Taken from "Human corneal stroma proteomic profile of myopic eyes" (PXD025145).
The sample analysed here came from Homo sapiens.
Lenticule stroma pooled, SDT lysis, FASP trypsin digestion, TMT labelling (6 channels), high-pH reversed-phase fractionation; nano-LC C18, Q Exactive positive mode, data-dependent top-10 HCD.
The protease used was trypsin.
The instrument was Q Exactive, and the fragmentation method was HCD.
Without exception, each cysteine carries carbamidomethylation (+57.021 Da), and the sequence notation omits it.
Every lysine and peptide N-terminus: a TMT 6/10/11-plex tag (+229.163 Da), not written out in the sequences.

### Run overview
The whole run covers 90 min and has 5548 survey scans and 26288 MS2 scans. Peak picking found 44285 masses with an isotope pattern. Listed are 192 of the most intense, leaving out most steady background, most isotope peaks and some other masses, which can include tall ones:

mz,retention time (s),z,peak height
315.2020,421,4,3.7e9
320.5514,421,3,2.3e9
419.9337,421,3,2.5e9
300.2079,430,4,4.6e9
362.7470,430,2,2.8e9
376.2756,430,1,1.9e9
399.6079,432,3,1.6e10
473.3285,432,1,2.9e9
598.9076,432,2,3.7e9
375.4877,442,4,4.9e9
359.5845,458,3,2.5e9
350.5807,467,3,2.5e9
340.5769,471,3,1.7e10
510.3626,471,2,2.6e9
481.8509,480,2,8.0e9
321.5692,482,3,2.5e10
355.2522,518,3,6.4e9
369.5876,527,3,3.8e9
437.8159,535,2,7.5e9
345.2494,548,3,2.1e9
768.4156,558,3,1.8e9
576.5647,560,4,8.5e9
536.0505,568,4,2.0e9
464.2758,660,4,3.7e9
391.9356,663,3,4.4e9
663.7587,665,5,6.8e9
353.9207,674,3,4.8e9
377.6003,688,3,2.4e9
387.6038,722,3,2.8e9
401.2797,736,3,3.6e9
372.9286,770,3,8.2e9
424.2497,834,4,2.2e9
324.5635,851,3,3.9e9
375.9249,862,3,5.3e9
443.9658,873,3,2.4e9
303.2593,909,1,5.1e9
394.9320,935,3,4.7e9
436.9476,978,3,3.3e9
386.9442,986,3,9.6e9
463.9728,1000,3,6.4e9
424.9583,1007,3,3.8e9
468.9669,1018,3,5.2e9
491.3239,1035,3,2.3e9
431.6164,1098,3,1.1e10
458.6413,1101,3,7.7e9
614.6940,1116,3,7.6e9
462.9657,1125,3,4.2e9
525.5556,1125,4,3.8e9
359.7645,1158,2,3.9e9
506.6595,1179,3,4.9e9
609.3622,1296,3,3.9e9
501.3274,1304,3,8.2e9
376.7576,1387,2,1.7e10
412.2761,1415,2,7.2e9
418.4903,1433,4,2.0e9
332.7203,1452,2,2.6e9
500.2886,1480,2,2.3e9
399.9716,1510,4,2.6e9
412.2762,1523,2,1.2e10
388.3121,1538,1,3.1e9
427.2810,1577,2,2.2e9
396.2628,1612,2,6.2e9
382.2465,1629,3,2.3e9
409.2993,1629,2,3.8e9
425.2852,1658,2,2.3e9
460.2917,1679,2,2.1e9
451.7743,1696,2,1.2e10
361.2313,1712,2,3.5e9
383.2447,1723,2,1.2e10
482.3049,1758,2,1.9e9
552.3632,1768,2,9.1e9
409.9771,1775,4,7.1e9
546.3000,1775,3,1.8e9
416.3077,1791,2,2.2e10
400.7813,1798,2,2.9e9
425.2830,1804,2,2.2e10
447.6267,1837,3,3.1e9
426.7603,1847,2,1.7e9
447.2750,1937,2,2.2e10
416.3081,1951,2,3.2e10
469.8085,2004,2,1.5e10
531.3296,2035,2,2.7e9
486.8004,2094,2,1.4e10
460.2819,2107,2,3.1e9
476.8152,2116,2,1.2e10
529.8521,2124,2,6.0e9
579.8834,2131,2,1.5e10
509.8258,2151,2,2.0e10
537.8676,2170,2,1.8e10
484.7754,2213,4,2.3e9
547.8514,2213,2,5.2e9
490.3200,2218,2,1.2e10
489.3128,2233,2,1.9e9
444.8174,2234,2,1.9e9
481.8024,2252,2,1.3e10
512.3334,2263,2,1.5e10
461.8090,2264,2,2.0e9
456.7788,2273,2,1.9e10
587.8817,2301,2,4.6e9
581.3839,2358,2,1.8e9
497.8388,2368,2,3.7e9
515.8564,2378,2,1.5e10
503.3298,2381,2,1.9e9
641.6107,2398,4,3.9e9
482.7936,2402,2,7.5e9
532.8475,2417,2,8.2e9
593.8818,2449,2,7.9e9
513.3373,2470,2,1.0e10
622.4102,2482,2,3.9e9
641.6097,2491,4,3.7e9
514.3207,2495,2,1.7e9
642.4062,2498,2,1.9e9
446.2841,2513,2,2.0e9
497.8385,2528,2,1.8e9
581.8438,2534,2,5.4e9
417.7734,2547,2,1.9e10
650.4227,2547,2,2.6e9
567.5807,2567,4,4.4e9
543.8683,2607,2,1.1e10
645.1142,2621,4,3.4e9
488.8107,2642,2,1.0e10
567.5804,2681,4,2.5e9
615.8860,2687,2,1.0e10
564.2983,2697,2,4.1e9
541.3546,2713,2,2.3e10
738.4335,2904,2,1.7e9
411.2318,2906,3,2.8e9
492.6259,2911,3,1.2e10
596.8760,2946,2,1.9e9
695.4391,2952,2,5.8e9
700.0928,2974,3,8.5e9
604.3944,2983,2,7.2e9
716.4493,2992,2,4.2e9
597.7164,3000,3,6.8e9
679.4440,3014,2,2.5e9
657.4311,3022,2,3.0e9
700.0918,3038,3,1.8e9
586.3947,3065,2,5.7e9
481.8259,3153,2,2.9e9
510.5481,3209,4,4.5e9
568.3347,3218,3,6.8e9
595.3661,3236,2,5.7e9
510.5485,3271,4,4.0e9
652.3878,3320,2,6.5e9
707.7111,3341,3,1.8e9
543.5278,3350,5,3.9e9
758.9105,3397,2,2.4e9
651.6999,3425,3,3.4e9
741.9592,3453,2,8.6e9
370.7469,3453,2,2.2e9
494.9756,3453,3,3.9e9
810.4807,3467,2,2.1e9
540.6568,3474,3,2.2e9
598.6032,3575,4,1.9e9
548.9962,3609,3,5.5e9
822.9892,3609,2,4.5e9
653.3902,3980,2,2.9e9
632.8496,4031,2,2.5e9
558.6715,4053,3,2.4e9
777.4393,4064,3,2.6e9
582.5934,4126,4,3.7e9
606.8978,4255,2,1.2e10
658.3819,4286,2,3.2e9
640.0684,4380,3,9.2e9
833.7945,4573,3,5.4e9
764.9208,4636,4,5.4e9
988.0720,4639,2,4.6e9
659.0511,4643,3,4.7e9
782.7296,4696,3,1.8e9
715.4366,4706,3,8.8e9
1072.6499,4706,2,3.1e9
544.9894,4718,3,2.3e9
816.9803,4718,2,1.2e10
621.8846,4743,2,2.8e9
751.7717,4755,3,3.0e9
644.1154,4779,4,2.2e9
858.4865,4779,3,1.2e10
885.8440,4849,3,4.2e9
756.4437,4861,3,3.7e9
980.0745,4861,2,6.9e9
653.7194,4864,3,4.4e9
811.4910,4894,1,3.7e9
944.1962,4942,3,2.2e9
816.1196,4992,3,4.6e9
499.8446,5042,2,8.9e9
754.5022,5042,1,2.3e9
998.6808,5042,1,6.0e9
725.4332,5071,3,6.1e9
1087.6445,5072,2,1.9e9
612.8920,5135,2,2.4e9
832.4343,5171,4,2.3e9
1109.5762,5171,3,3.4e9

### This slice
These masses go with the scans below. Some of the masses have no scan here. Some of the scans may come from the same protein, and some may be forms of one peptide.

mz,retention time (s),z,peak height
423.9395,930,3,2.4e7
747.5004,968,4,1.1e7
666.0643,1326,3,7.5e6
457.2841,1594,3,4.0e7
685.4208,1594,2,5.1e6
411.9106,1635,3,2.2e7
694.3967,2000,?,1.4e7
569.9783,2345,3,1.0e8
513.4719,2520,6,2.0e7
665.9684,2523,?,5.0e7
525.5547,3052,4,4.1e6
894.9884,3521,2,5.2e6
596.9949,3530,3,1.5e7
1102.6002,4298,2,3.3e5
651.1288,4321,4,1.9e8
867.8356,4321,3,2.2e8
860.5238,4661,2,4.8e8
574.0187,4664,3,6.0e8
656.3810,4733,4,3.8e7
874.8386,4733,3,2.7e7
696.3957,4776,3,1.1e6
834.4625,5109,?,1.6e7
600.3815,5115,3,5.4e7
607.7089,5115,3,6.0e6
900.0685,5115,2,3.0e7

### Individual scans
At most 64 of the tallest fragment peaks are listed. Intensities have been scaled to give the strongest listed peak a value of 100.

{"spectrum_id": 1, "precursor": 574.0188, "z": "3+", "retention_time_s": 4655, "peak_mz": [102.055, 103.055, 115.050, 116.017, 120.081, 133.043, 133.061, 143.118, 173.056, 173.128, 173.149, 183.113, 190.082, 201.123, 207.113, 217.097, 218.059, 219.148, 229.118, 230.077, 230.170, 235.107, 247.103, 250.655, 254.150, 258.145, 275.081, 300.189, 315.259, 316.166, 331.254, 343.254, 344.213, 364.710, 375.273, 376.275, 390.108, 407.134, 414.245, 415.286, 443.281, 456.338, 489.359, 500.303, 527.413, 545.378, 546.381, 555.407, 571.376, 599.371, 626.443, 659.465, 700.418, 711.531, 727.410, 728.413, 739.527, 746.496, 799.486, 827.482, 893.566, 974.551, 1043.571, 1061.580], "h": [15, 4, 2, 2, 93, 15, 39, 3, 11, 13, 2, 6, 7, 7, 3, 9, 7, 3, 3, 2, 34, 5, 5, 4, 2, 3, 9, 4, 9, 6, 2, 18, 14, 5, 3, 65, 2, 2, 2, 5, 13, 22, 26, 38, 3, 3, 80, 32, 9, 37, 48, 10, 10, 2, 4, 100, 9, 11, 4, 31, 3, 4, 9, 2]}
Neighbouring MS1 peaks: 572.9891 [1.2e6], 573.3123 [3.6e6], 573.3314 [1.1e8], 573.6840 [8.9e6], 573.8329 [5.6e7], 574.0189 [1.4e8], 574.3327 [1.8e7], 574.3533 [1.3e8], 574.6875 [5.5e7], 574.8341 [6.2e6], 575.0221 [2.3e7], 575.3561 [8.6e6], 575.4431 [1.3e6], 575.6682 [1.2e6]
Interpretation: NVGVEVFSLGIK
Confidence in the match: almost certain, 99%
Marked peaks: {"376.275": "y1", "489.359": "y2", "546.381": "y3", "659.465": "y4", "746.496": "y5", "893.566": "y6", "344.213": "b1", "443.281": "b2", "500.303": "b3", "599.371": "b4", "728.413": "b5", "827.482": "b6", "974.551": "b7", "1061.580": "b8", "1043.571": "b8-H2O", "415.286": "a2", "571.376": "a4", "700.418": "a5", "799.486": "a6", "173.128": "int. SL-CO", "183.113": "int. SL-H2O", "201.123": "int. SL", "207.113": "int. FS-CO", "217.097": "int. FS-H2O", "229.118": "int. VE", "235.107": "int. FS", "258.145": "int. SLG", "102.055": "Imm-E", "120.081": "Imm-F", "230.170": "intact tag"}

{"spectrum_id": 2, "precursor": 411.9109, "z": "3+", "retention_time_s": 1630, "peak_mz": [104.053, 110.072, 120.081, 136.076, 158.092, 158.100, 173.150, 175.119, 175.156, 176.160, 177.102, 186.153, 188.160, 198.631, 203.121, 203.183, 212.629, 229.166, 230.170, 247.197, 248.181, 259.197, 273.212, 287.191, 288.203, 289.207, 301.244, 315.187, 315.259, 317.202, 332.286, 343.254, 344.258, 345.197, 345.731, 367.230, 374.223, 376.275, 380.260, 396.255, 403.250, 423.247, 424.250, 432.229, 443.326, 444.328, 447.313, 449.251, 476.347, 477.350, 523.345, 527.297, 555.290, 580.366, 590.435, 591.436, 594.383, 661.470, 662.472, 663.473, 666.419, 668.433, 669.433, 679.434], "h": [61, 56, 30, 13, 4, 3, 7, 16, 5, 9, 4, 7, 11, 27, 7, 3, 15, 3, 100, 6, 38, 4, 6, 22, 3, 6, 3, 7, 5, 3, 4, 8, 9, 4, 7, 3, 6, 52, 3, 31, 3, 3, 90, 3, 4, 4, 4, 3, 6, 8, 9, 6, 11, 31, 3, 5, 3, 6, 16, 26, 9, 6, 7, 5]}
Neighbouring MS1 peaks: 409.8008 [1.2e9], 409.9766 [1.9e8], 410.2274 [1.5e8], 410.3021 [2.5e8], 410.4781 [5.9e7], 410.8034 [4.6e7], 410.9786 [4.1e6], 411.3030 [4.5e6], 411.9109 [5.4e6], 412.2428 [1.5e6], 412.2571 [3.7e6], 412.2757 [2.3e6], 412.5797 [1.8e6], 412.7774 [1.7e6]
Interpretation: GHMVGFK
Confidence in the match: almost certain, 99%
Marked peaks: {"376.275": "y1", "523.345": "y2", "580.366": "y3", "679.434": "y4", "287.191": "b1", "424.250": "b2", "212.629": "b2++", "555.290": "b3", "259.197": "a1", "396.255": "a2", "527.297": "a3", "104.053": "Imm-M", "110.072": "Imm-H", "120.081": "Imm-F", "230.170": "intact tag"}

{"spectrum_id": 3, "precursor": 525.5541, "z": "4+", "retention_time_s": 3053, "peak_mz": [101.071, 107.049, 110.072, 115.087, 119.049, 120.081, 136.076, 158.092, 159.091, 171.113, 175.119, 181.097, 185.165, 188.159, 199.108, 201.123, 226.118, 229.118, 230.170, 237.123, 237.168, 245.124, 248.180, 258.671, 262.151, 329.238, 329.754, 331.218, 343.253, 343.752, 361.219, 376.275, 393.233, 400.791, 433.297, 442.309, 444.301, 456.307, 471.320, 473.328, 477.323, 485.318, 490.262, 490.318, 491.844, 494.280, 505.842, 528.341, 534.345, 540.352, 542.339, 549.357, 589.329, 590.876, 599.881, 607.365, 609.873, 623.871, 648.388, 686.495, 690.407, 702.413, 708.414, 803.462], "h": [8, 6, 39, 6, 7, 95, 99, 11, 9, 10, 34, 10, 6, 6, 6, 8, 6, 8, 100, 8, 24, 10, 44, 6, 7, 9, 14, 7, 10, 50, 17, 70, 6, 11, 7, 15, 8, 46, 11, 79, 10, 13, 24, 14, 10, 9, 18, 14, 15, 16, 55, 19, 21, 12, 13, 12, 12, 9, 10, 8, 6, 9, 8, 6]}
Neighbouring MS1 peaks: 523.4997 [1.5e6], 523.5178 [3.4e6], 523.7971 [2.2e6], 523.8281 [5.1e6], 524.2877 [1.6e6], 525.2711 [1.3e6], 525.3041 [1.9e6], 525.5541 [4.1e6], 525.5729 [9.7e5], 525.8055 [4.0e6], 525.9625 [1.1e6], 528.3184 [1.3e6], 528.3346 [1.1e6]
Interpretation: VKPWNYTYDPK with an M+1 precursor
Confidence in the match: almost certain, 99%
Marked peaks: {"376.275": "y1", "473.328": "y2", "237.168": "y2++", "329.238": "b1", "686.495": "b2", "343.752": "b2++", "485.318": "b4++", "542.339": "b5++", "623.871": "b6++", "136.076": "Imm-Y", "159.091": "Imm-W", "230.170": "intact tag"}

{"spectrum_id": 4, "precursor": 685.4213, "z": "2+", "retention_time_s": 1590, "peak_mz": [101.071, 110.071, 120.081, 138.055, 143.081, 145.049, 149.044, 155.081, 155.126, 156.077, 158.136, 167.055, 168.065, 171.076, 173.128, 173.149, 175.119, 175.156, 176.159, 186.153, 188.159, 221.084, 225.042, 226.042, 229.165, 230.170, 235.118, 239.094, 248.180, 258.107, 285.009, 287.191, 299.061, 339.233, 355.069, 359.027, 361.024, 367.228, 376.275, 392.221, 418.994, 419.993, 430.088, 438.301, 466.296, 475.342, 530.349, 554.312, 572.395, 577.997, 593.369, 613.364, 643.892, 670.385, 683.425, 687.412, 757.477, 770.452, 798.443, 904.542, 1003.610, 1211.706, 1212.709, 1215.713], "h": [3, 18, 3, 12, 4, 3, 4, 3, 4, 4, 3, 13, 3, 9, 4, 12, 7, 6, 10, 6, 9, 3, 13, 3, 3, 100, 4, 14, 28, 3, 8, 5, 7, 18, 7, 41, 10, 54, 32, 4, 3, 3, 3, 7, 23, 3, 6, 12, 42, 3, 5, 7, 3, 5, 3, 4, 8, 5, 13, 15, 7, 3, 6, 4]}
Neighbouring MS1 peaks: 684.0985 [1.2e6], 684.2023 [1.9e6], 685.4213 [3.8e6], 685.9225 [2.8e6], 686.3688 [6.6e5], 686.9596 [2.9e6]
Interpretation: HVFGQPVK
Confidence in the match: almost certain, 99%
Marked peaks: {"376.275": "y1", "475.342": "y2", "572.395": "y3", "757.477": "y5", "904.542": "y6", "1003.610": "y7", "367.228": "b1", "466.296": "b2", "613.364": "b3", "670.385": "b4", "798.443": "b5", "683.425": "y4-NH3", "339.233": "a1", "438.301": "a2", "770.452": "a5", "101.071": "Imm-Q", "110.071": "Imm-H", "120.081": "Imm-F", "230.170": "intact tag"}

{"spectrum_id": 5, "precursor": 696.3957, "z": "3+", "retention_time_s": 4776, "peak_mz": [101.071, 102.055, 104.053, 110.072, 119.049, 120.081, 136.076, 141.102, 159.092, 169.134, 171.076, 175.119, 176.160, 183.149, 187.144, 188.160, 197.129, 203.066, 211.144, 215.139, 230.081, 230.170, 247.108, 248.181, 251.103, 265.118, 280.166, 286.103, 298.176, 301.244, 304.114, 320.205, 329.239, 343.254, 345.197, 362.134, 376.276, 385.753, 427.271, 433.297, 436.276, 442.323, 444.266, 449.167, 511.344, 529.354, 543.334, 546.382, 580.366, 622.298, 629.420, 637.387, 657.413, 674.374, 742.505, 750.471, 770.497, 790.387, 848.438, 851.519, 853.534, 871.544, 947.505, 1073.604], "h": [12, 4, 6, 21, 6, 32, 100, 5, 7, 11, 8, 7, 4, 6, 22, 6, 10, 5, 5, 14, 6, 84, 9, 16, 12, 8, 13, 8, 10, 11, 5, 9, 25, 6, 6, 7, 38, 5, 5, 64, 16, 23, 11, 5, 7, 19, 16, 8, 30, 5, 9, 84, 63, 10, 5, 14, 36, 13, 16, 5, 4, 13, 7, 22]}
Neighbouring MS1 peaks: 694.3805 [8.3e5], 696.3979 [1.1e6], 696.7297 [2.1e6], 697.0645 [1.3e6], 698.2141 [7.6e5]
Interpretation: VLSQLTSDYTIGFGK
Confidence in the match: almost certain, 99%
Marked peaks: {"376.276": "y1", "433.297": "y2", "580.366": "y3", "637.387": "y4", "750.471": "y5", "851.519": "y6", "329.239": "b1", "442.323": "b2", "529.354": "b3", "657.413": "b4", "770.497": "b5", "871.544": "b6", "1073.604": "b8", "511.344": "b3-H2O", "853.534": "b6-H2O", "301.244": "a1", "629.420": "a4", "742.505": "a5", "187.144": "int. LT-CO", "197.129": "int. LT-H2O", "203.066": "int. SD", "215.139": "int. LT", "247.108": "int. YT-H2O", "265.118": "int. YT", "286.103": "int. TSD-H2O", "304.114": "int. TSD", "101.071": "Imm-Q", "120.081": "Imm-F", "136.076": "Imm-Y", "230.170": "intact tag"}

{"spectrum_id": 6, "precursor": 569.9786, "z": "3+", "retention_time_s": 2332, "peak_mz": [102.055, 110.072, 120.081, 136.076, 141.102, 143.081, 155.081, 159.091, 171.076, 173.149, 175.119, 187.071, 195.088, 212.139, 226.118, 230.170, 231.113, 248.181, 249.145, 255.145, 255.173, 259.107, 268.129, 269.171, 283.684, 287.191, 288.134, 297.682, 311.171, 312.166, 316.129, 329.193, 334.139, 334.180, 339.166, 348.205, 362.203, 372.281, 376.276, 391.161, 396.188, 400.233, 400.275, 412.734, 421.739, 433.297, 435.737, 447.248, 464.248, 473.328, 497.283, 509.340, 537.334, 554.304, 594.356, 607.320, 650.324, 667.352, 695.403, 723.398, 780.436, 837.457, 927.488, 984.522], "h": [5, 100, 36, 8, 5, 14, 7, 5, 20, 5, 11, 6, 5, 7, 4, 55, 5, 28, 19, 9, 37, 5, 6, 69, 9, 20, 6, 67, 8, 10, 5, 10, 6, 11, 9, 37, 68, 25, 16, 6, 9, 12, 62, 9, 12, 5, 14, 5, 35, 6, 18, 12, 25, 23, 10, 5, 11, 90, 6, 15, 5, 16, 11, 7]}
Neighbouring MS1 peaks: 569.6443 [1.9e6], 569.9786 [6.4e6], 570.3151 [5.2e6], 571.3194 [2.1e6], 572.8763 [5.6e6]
Interpretation: no confident match

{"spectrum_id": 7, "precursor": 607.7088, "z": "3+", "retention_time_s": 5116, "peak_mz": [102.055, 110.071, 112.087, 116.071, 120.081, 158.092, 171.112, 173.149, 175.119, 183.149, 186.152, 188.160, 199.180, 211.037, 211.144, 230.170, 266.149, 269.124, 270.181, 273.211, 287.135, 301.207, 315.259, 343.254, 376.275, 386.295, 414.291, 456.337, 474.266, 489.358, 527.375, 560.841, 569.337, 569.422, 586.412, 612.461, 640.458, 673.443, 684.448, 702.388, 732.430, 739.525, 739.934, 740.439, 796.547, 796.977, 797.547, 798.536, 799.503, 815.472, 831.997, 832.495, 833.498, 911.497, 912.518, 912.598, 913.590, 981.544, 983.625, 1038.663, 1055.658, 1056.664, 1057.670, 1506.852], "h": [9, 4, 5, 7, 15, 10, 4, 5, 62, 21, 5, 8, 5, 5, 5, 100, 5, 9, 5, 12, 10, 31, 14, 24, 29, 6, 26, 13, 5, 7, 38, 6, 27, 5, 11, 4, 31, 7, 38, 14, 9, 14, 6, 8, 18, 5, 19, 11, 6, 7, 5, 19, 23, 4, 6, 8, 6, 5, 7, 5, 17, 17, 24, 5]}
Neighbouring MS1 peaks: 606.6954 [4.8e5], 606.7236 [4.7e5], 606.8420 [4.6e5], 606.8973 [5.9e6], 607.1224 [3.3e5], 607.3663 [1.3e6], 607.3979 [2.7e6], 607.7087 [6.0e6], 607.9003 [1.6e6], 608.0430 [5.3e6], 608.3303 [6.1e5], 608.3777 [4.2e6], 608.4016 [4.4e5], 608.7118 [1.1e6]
Interpretation: IILDLISESPIK with a sodium ion in place of a proton (+21.982 Da) (unlocalised)
Confidence in the match: highly likely, 90%
Marked peaks: {"376.275": "y1", "489.358": "y2", "586.412": "y3", "673.443": "y4", "911.497": "y6", "569.337": "y8++", "739.934": "y11++", "343.254": "b1", "456.337": "b2", "569.422": "b3", "684.448": "b4", "315.259": "a1", "230.170": "intact tag", "740.439": "y11++ isotope"}

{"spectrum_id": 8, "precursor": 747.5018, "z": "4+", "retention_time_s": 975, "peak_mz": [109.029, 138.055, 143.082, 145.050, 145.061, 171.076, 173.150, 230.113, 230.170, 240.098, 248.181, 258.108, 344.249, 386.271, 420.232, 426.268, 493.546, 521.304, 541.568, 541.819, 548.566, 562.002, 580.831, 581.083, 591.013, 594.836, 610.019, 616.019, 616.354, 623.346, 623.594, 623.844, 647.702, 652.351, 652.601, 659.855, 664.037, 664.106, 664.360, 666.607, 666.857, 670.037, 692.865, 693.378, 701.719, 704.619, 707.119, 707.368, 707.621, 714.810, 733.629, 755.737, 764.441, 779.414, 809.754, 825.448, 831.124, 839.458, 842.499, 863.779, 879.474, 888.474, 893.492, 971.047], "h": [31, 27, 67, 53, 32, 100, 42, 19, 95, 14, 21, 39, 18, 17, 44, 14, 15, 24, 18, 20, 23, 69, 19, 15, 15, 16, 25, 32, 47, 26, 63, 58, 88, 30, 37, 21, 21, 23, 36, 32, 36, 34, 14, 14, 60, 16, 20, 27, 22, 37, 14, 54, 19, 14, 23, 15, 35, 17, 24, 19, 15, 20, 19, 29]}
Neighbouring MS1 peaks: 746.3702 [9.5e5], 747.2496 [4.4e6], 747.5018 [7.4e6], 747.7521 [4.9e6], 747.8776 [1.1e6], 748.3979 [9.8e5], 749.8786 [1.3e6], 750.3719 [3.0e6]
Interpretation: no peptide assigned

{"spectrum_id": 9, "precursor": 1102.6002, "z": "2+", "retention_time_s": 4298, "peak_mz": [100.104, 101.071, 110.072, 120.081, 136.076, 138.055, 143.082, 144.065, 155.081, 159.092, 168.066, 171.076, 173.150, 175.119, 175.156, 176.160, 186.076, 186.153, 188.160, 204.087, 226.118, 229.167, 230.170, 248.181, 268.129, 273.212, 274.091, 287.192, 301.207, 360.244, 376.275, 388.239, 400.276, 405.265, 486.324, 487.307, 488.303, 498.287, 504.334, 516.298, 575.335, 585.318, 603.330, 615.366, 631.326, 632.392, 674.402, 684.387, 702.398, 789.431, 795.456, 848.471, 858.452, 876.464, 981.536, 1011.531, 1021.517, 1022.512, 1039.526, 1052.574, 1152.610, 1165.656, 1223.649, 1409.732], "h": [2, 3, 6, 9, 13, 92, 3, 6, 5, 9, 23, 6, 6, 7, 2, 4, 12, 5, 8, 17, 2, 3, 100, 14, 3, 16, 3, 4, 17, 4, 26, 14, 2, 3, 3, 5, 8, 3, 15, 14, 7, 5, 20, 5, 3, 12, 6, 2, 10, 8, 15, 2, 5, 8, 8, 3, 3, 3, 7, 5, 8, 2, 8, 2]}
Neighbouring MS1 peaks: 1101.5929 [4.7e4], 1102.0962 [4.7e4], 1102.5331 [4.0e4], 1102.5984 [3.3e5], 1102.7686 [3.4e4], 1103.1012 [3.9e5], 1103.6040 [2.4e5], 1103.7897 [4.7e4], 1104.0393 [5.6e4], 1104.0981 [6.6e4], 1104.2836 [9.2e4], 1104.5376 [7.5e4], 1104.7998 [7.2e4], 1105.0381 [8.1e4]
Interpretation: ASQSVSSYLAWYQQK
Confidence in the match: highly likely, 90%
Marked peaks: {"376.275": "y1", "504.334": "y2", "632.392": "y3", "795.456": "y4", "981.536": "y5", "1052.574": "y6", "1165.656": "y7", "301.207": "b1", "388.239": "b2", "516.298": "b3", "603.330": "b4", "702.398": "b5", "789.431": "b6", "876.464": "b7", "1039.526": "b8", "1152.610": "b9", "1223.649": "b10", "1409.732": "b11", "486.324": "y2-H2O", "487.307": "y2-NH3", "615.366": "y3-NH3", "498.287": "b3-H2O", "585.318": "b4-H2O", "684.387": "b5-H2O", "858.452": "b7-H2O", "1021.517": "b8-H2O", "273.212": "a1", "360.244": "a2", "488.303": "a3", "575.335": "a4", "674.402": "a5", "848.471": "a7", "1011.531": "a8", "101.071": "Imm-Q", "136.076": "Imm-Y", "159.092": "Imm-W", "230.170": "intact tag", "1022.512": "b8-H2O isotope"}

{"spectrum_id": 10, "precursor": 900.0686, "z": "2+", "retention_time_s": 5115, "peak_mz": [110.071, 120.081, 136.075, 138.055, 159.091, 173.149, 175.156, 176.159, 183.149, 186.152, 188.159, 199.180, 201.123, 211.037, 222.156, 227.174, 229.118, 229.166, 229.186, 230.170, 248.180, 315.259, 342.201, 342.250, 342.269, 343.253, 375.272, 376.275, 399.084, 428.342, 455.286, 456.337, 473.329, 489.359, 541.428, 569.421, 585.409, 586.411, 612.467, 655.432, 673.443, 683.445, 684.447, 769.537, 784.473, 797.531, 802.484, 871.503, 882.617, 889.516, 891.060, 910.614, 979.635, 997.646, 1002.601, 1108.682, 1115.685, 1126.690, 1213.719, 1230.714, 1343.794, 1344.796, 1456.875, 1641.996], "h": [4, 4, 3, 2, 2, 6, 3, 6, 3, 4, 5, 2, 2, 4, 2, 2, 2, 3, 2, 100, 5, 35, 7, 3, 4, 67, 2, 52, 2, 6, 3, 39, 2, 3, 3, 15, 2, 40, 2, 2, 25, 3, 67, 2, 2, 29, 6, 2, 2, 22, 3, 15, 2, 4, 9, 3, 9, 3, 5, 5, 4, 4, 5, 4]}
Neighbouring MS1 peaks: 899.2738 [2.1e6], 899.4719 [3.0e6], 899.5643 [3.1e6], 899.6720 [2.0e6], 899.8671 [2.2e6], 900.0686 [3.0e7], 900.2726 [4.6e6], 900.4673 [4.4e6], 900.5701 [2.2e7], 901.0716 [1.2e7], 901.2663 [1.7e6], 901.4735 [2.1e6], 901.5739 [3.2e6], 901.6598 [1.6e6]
Against scan 7, this peptide measures about 21.98 Da lighter. Shared peaks include that scan's b1, b2, b3, b4, y1, y2, y3 and y4. Moved by the same mass: that scan's y6 to 889.516.
Interpretation: IILDLISESPIK
Confidence in the match: almost certain, 99%
Marked peaks: {"376.275": "y1", "489.359": "y2", "586.411": "y3", "673.443": "y4", "802.484": "y5", "889.516": "y6", "1002.601": "y7", "1115.685": "y8", "1230.714": "y9", "1343.794": "y10", "1456.875": "y11", "343.253": "b1", "456.337": "b2", "569.421": "b3", "684.447": "b4", "797.531": "b5", "910.614": "b6", "997.646": "b7", "1126.690": "b8", "1213.719": "b9", "655.432": "y4-H2O", "784.473": "y5-H2O", "871.503": "y6-H2O", "979.635": "b7-H2O", "1108.682": "b8-H2O", "315.259": "a1", "428.342": "a2", "541.428": "a3", "769.537": "a5", "882.617": "a6", "891.060": "parent-H2O++", "199.180": "int. IL-CO", "201.123": "int. IS", "227.174": "int. IL", "229.118": "int. LD", "342.201": "int. ILD", "455.286": "int. ILDL", "230.170": "intact tag", "1344.796": "y10 isotope"}

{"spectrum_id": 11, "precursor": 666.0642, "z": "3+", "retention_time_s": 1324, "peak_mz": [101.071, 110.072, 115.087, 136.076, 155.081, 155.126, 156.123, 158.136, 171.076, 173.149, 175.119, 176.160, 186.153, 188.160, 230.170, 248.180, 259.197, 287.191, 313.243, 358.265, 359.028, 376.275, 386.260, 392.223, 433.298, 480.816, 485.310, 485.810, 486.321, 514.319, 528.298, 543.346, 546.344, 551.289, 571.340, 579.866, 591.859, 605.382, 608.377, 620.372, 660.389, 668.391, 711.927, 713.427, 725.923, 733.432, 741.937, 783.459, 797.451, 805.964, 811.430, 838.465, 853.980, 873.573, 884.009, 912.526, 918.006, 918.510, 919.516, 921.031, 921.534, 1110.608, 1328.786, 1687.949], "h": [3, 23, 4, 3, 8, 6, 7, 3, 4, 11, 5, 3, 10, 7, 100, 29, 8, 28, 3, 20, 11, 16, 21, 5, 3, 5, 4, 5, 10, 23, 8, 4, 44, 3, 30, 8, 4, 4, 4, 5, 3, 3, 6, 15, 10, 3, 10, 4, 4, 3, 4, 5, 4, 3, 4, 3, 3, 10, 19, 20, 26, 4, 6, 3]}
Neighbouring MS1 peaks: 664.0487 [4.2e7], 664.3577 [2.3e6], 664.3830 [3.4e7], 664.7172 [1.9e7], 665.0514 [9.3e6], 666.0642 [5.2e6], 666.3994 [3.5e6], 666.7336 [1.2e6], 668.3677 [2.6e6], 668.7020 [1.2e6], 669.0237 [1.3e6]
Interpretation: GVQGPP[+15.9949]GPTGKP[+15.9949]GK
Confidence in the match: highly likely, 90%
Marked peaks: {"376.275": "y1", "433.298": "y2", "546.344": "y3", "480.816": "y5++", "579.866": "y7++", "608.377": "y8++", "1328.786": "y9", "713.427": "y10++", "741.937": "y11++", "805.964": "y12++", "287.191": "b1", "386.260": "b2", "514.319": "b3", "571.340": "b4", "668.391": "b5", "838.465": "b7", "725.923": "b11++", "797.451": "y12-NH3++", "259.197": "a1", "358.265": "a2", "486.321": "a3", "543.346": "a4", "660.389": "parent-NH3+++", "155.081": "int. GP", "171.076": "int. P[+15.9949]G", "783.459": "int. P[+15.9949]GPTGK", "101.071": "Imm-Q", "230.170": "intact tag"}

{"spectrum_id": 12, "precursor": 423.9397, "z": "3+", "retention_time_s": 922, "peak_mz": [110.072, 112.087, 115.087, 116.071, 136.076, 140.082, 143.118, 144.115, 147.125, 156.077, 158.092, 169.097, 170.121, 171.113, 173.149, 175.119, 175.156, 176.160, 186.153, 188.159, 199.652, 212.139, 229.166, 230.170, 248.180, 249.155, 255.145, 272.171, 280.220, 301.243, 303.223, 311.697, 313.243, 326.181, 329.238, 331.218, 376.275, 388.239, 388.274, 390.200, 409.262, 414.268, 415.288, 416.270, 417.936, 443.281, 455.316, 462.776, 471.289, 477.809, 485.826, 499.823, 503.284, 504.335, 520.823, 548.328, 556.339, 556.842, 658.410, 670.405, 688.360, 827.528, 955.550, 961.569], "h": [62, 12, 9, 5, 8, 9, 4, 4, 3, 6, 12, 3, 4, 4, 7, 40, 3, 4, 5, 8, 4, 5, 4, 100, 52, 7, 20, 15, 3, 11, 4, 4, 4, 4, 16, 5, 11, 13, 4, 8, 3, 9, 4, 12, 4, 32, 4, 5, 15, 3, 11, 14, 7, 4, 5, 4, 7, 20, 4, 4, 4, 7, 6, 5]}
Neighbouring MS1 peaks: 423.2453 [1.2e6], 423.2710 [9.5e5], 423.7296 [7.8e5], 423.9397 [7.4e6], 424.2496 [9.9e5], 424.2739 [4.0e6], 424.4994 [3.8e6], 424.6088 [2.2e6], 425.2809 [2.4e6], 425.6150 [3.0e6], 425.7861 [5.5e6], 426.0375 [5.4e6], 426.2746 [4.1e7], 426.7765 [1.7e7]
Interpretation: VNPTKPR
Confidence in the match: highly likely, 90%
Marked peaks: {"175.119": "y1", "272.171": "y2", "827.528": "y5", "414.268": "y5++", "471.289": "y6++", "329.238": "b1", "443.281": "b2", "499.823": "b5++", "158.092": "y1-NH3", "255.145": "y2-NH3", "462.776": "y6-NH3++", "301.243": "a1", "415.288": "a2", "417.936": "parent-H2O+++", "670.405": "int. NPTK", "112.087": "Imm-R-NH3", "230.170": "intact tag"}

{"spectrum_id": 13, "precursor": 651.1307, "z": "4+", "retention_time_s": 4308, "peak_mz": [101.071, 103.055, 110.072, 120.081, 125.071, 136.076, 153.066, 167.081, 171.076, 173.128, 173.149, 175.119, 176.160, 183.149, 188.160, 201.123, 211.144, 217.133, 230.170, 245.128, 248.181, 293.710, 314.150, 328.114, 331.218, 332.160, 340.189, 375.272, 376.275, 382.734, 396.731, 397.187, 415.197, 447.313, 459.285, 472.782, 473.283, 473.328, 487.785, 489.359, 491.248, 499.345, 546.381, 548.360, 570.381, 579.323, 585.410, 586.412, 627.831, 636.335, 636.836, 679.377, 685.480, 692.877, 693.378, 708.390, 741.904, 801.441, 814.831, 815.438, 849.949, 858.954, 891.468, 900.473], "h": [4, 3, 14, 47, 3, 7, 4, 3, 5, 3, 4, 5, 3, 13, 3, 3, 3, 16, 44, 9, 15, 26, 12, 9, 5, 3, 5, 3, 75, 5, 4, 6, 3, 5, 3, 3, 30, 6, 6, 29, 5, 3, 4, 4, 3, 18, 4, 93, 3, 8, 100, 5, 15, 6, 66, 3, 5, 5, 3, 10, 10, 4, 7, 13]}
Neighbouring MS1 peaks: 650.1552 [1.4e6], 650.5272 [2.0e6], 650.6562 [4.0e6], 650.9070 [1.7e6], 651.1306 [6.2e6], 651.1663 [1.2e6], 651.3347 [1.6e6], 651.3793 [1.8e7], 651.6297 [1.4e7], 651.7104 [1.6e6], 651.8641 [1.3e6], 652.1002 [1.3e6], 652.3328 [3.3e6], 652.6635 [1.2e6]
Interpretation: TCPKPDDLPFSTVVPLK
Confidence in the match: almost certain, 99%
Marked peaks: {"376.275": "y1", "489.359": "y2", "586.412": "y3", "293.710": "y3++", "685.480": "y4", "331.218": "b1", "491.248": "b2", "473.283": "b4++", "579.323": "b6++", "636.836": "b7++", "693.378": "b8++", "741.904": "b9++", "815.438": "b10++", "858.954": "b11++", "627.831": "b7-H2O++", "849.949": "b11-H2O++", "900.473": "b12-H2O++", "173.128": "int. TV-CO", "183.149": "int. LP-CO", "201.123": "int. TV", "211.144": "int. LP", "217.133": "int. PF-CO", "245.128": "int. PF", "314.150": "int. PFS-H2O", "328.114": "int. PDD", "332.160": "int. PFS", "120.081": "Imm-F", "230.170": "intact tag"}

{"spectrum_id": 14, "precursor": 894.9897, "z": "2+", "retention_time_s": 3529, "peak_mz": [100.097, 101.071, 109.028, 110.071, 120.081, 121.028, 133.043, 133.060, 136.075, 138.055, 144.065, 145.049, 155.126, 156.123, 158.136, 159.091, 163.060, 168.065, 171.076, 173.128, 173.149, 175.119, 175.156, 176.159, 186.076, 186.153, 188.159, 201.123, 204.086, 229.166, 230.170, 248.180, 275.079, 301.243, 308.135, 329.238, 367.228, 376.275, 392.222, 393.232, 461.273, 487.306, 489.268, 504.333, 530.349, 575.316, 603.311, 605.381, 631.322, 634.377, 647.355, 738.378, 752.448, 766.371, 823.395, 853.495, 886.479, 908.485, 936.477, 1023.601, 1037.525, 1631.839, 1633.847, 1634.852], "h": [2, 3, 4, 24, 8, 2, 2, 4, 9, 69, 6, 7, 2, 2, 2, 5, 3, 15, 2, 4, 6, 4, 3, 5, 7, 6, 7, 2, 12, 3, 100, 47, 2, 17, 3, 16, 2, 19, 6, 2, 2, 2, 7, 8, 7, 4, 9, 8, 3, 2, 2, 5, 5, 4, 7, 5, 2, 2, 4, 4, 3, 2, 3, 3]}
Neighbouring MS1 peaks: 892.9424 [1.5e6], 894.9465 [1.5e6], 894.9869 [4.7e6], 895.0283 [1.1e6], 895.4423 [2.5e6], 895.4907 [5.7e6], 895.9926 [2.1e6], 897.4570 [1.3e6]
Interpretation: VCNYGLTFTQK
Confidence in the match: almost certain, 99%
Marked peaks: {"376.275": "y1", "504.333": "y2", "605.381": "y3", "752.448": "y4", "853.495": "y5", "1023.601": "y7", "329.238": "b1", "489.268": "b2", "603.311": "b3", "766.371": "b4", "823.395": "b5", "936.477": "b6", "1037.525": "b7", "487.306": "y2-NH3", "301.243": "a1", "461.273": "a2", "575.316": "a3", "738.378": "a4", "908.485": "a6", "886.479": "parent-NH3++", "101.071": "Imm-Q", "120.081": "Imm-F", "133.043": "Imm-C(cam)", "136.075": "Imm-Y", "230.170": "intact tag"}

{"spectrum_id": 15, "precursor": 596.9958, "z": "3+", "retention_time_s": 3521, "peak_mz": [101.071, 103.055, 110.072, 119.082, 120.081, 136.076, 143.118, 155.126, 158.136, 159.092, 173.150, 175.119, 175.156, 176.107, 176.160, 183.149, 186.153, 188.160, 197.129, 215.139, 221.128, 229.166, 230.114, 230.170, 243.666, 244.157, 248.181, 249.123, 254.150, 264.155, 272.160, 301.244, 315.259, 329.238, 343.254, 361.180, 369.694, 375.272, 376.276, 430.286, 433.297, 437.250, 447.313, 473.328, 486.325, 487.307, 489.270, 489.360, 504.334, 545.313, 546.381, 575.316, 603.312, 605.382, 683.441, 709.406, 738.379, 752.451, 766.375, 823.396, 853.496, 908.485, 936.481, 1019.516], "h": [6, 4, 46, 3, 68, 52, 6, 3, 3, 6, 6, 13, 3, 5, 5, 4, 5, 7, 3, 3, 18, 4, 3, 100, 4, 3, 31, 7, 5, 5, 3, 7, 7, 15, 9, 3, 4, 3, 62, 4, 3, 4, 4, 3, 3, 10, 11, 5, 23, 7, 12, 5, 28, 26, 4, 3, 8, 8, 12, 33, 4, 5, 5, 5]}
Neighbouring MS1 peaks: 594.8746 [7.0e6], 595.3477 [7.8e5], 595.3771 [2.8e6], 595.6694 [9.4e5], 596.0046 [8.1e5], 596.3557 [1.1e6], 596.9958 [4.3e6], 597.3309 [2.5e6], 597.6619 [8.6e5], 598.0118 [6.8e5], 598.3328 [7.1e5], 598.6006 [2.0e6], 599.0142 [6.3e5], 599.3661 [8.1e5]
Same neutral mass as scan 14, in a different charge state and at about the same time. Shared peaks include scan 14's b4, b5, b6, y1, y2, y3, y4 and y5.
Interpretation: VCNYGLTFTQK
Confidence in the match: almost certain, 99%
Marked peaks: {"376.276": "y1", "504.334": "y2", "605.382": "y3", "752.451": "y4", "853.496": "y5", "329.238": "b1", "489.270": "b2", "603.312": "b3", "766.375": "b4", "823.396": "b5", "936.481": "b6", "486.325": "y2-H2O", "487.307": "y2-NH3", "244.157": "y2-NH3++", "1019.516": "b7-H2O", "301.244": "a1", "575.316": "a3", "738.379": "a4", "908.485": "a6", "197.129": "int. LT-H2O", "215.139": "int. LT", "221.128": "int. TF-CO", "230.114": "int. TQ", "249.123": "int. TF", "254.150": "int. GLT-H2O", "272.160": "int. GLT", "101.071": "Imm-Q", "120.081": "Imm-F", "136.076": "Imm-Y", "230.170": "intact tag"}

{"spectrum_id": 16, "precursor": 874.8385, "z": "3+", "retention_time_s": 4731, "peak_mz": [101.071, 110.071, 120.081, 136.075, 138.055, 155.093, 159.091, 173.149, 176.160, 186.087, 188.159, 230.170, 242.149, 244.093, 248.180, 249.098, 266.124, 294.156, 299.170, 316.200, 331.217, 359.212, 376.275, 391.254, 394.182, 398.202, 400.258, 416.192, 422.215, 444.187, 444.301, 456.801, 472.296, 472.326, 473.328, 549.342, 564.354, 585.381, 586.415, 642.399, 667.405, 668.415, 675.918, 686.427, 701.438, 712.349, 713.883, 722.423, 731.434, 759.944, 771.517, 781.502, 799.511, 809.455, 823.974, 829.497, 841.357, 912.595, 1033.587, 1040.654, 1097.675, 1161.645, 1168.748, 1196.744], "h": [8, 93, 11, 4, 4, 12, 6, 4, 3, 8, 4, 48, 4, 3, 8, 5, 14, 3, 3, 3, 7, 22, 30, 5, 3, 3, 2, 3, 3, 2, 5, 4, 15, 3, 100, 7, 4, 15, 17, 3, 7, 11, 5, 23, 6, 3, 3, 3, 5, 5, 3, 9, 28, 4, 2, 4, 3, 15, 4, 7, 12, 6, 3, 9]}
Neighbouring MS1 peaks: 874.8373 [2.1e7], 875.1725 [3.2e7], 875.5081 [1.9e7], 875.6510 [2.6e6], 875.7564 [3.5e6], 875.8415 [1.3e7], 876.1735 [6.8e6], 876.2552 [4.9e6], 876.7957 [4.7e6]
Interpretation: EILTLLQGVHQGAGFQDIPK
Confidence in the match: almost certain, 99%
Marked peaks: {"376.275": "y1", "473.328": "y2", "586.415": "y3", "701.438": "y4", "829.497": "y5", "1033.587": "y7", "1161.645": "y9", "713.883": "y11++", "359.212": "b1", "472.296": "b2", "585.381": "b3", "686.427": "b4", "799.511": "b5", "912.595": "b6", "1040.654": "b7", "1097.675": "b8", "1196.744": "b9", "667.405": "b10++", "731.434": "b11++", "759.944": "b12++", "823.974": "b14++", "668.415": "b4-H2O", "781.502": "b5-H2O", "722.423": "b11-H2O++", "331.217": "a1", "444.301": "a2", "771.517": "a5", "1168.748": "a9", "186.087": "int. QG", "242.149": "int. LQ", "244.093": "int. QD", "266.124": "int. HQ", "294.156": "int. GVH", "299.170": "int. LQG", "394.182": "int. HQGA", "422.215": "int. QGVH", "101.071": "Imm-Q", "110.071": "Imm-H", "120.081": "Imm-F", "230.170": "intact tag"}

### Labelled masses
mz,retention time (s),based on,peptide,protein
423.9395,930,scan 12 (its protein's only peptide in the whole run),VNPTKPR,SELENOH (rests on one peptide)
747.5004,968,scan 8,unlabelled,-
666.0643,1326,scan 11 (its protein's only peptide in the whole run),GVQGPP[+15.9949]GPTGKP[+15.9949]GK,COL11A1 (rests on one peptide)
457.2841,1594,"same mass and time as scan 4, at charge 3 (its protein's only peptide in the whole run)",HVFGQPVK,CORO1B (rests on one peptide)
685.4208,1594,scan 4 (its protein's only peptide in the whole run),HVFGQPVK,CORO1B (rests on one peptide)
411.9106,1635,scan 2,GHMVGFK,ITGB4
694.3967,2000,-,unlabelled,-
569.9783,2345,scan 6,unlabelled,-
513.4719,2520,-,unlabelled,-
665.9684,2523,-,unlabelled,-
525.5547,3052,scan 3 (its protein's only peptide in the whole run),VKPWNYTYDPK with an M+1 precursor,GYG1 (rests on one peptide)
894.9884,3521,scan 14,VCNYGLTFTQK,VDAC3
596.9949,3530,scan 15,VCNYGLTFTQK,VDAC3
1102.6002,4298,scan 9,ASQSVSSYLAWYQQK,IGKV3D-11 (or a close relative)
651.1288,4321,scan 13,TCPKPDDLPFSTVVPLK,APOH
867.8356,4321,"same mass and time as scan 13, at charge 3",TCPKPDDLPFSTVVPLK,APOH
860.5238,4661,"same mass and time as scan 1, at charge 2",NVGVEVFSLGIK,COL12A1
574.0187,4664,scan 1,NVGVEVFSLGIK,COL12A1
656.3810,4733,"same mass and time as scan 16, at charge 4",EILTLLQGVHQGAGFQDIPK,TSN
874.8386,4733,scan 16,EILTLLQGVHQGAGFQDIPK,TSN
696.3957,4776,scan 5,VLSQLTSDYTIGFGK,ITGB4
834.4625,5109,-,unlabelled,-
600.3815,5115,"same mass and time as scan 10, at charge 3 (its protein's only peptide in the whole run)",IILDLISESPIK,HNRNPK (rests on one peptide)
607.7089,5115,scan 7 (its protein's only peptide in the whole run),"IILDLISESPIK, carrying a sodium ion in place of a proton (+21.982 Da) at an undetermined site",HNRNPK (rests on one peptide)
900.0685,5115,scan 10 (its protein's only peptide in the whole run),IILDLISESPIK,HNRNPK (rests on one peptide)

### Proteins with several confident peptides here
- Scans 2 and 5: 2 peptides of Integrin beta-4 (ITGB4, P16144). These scans cover residues 159-173 and 752-758 of its 1822 residues.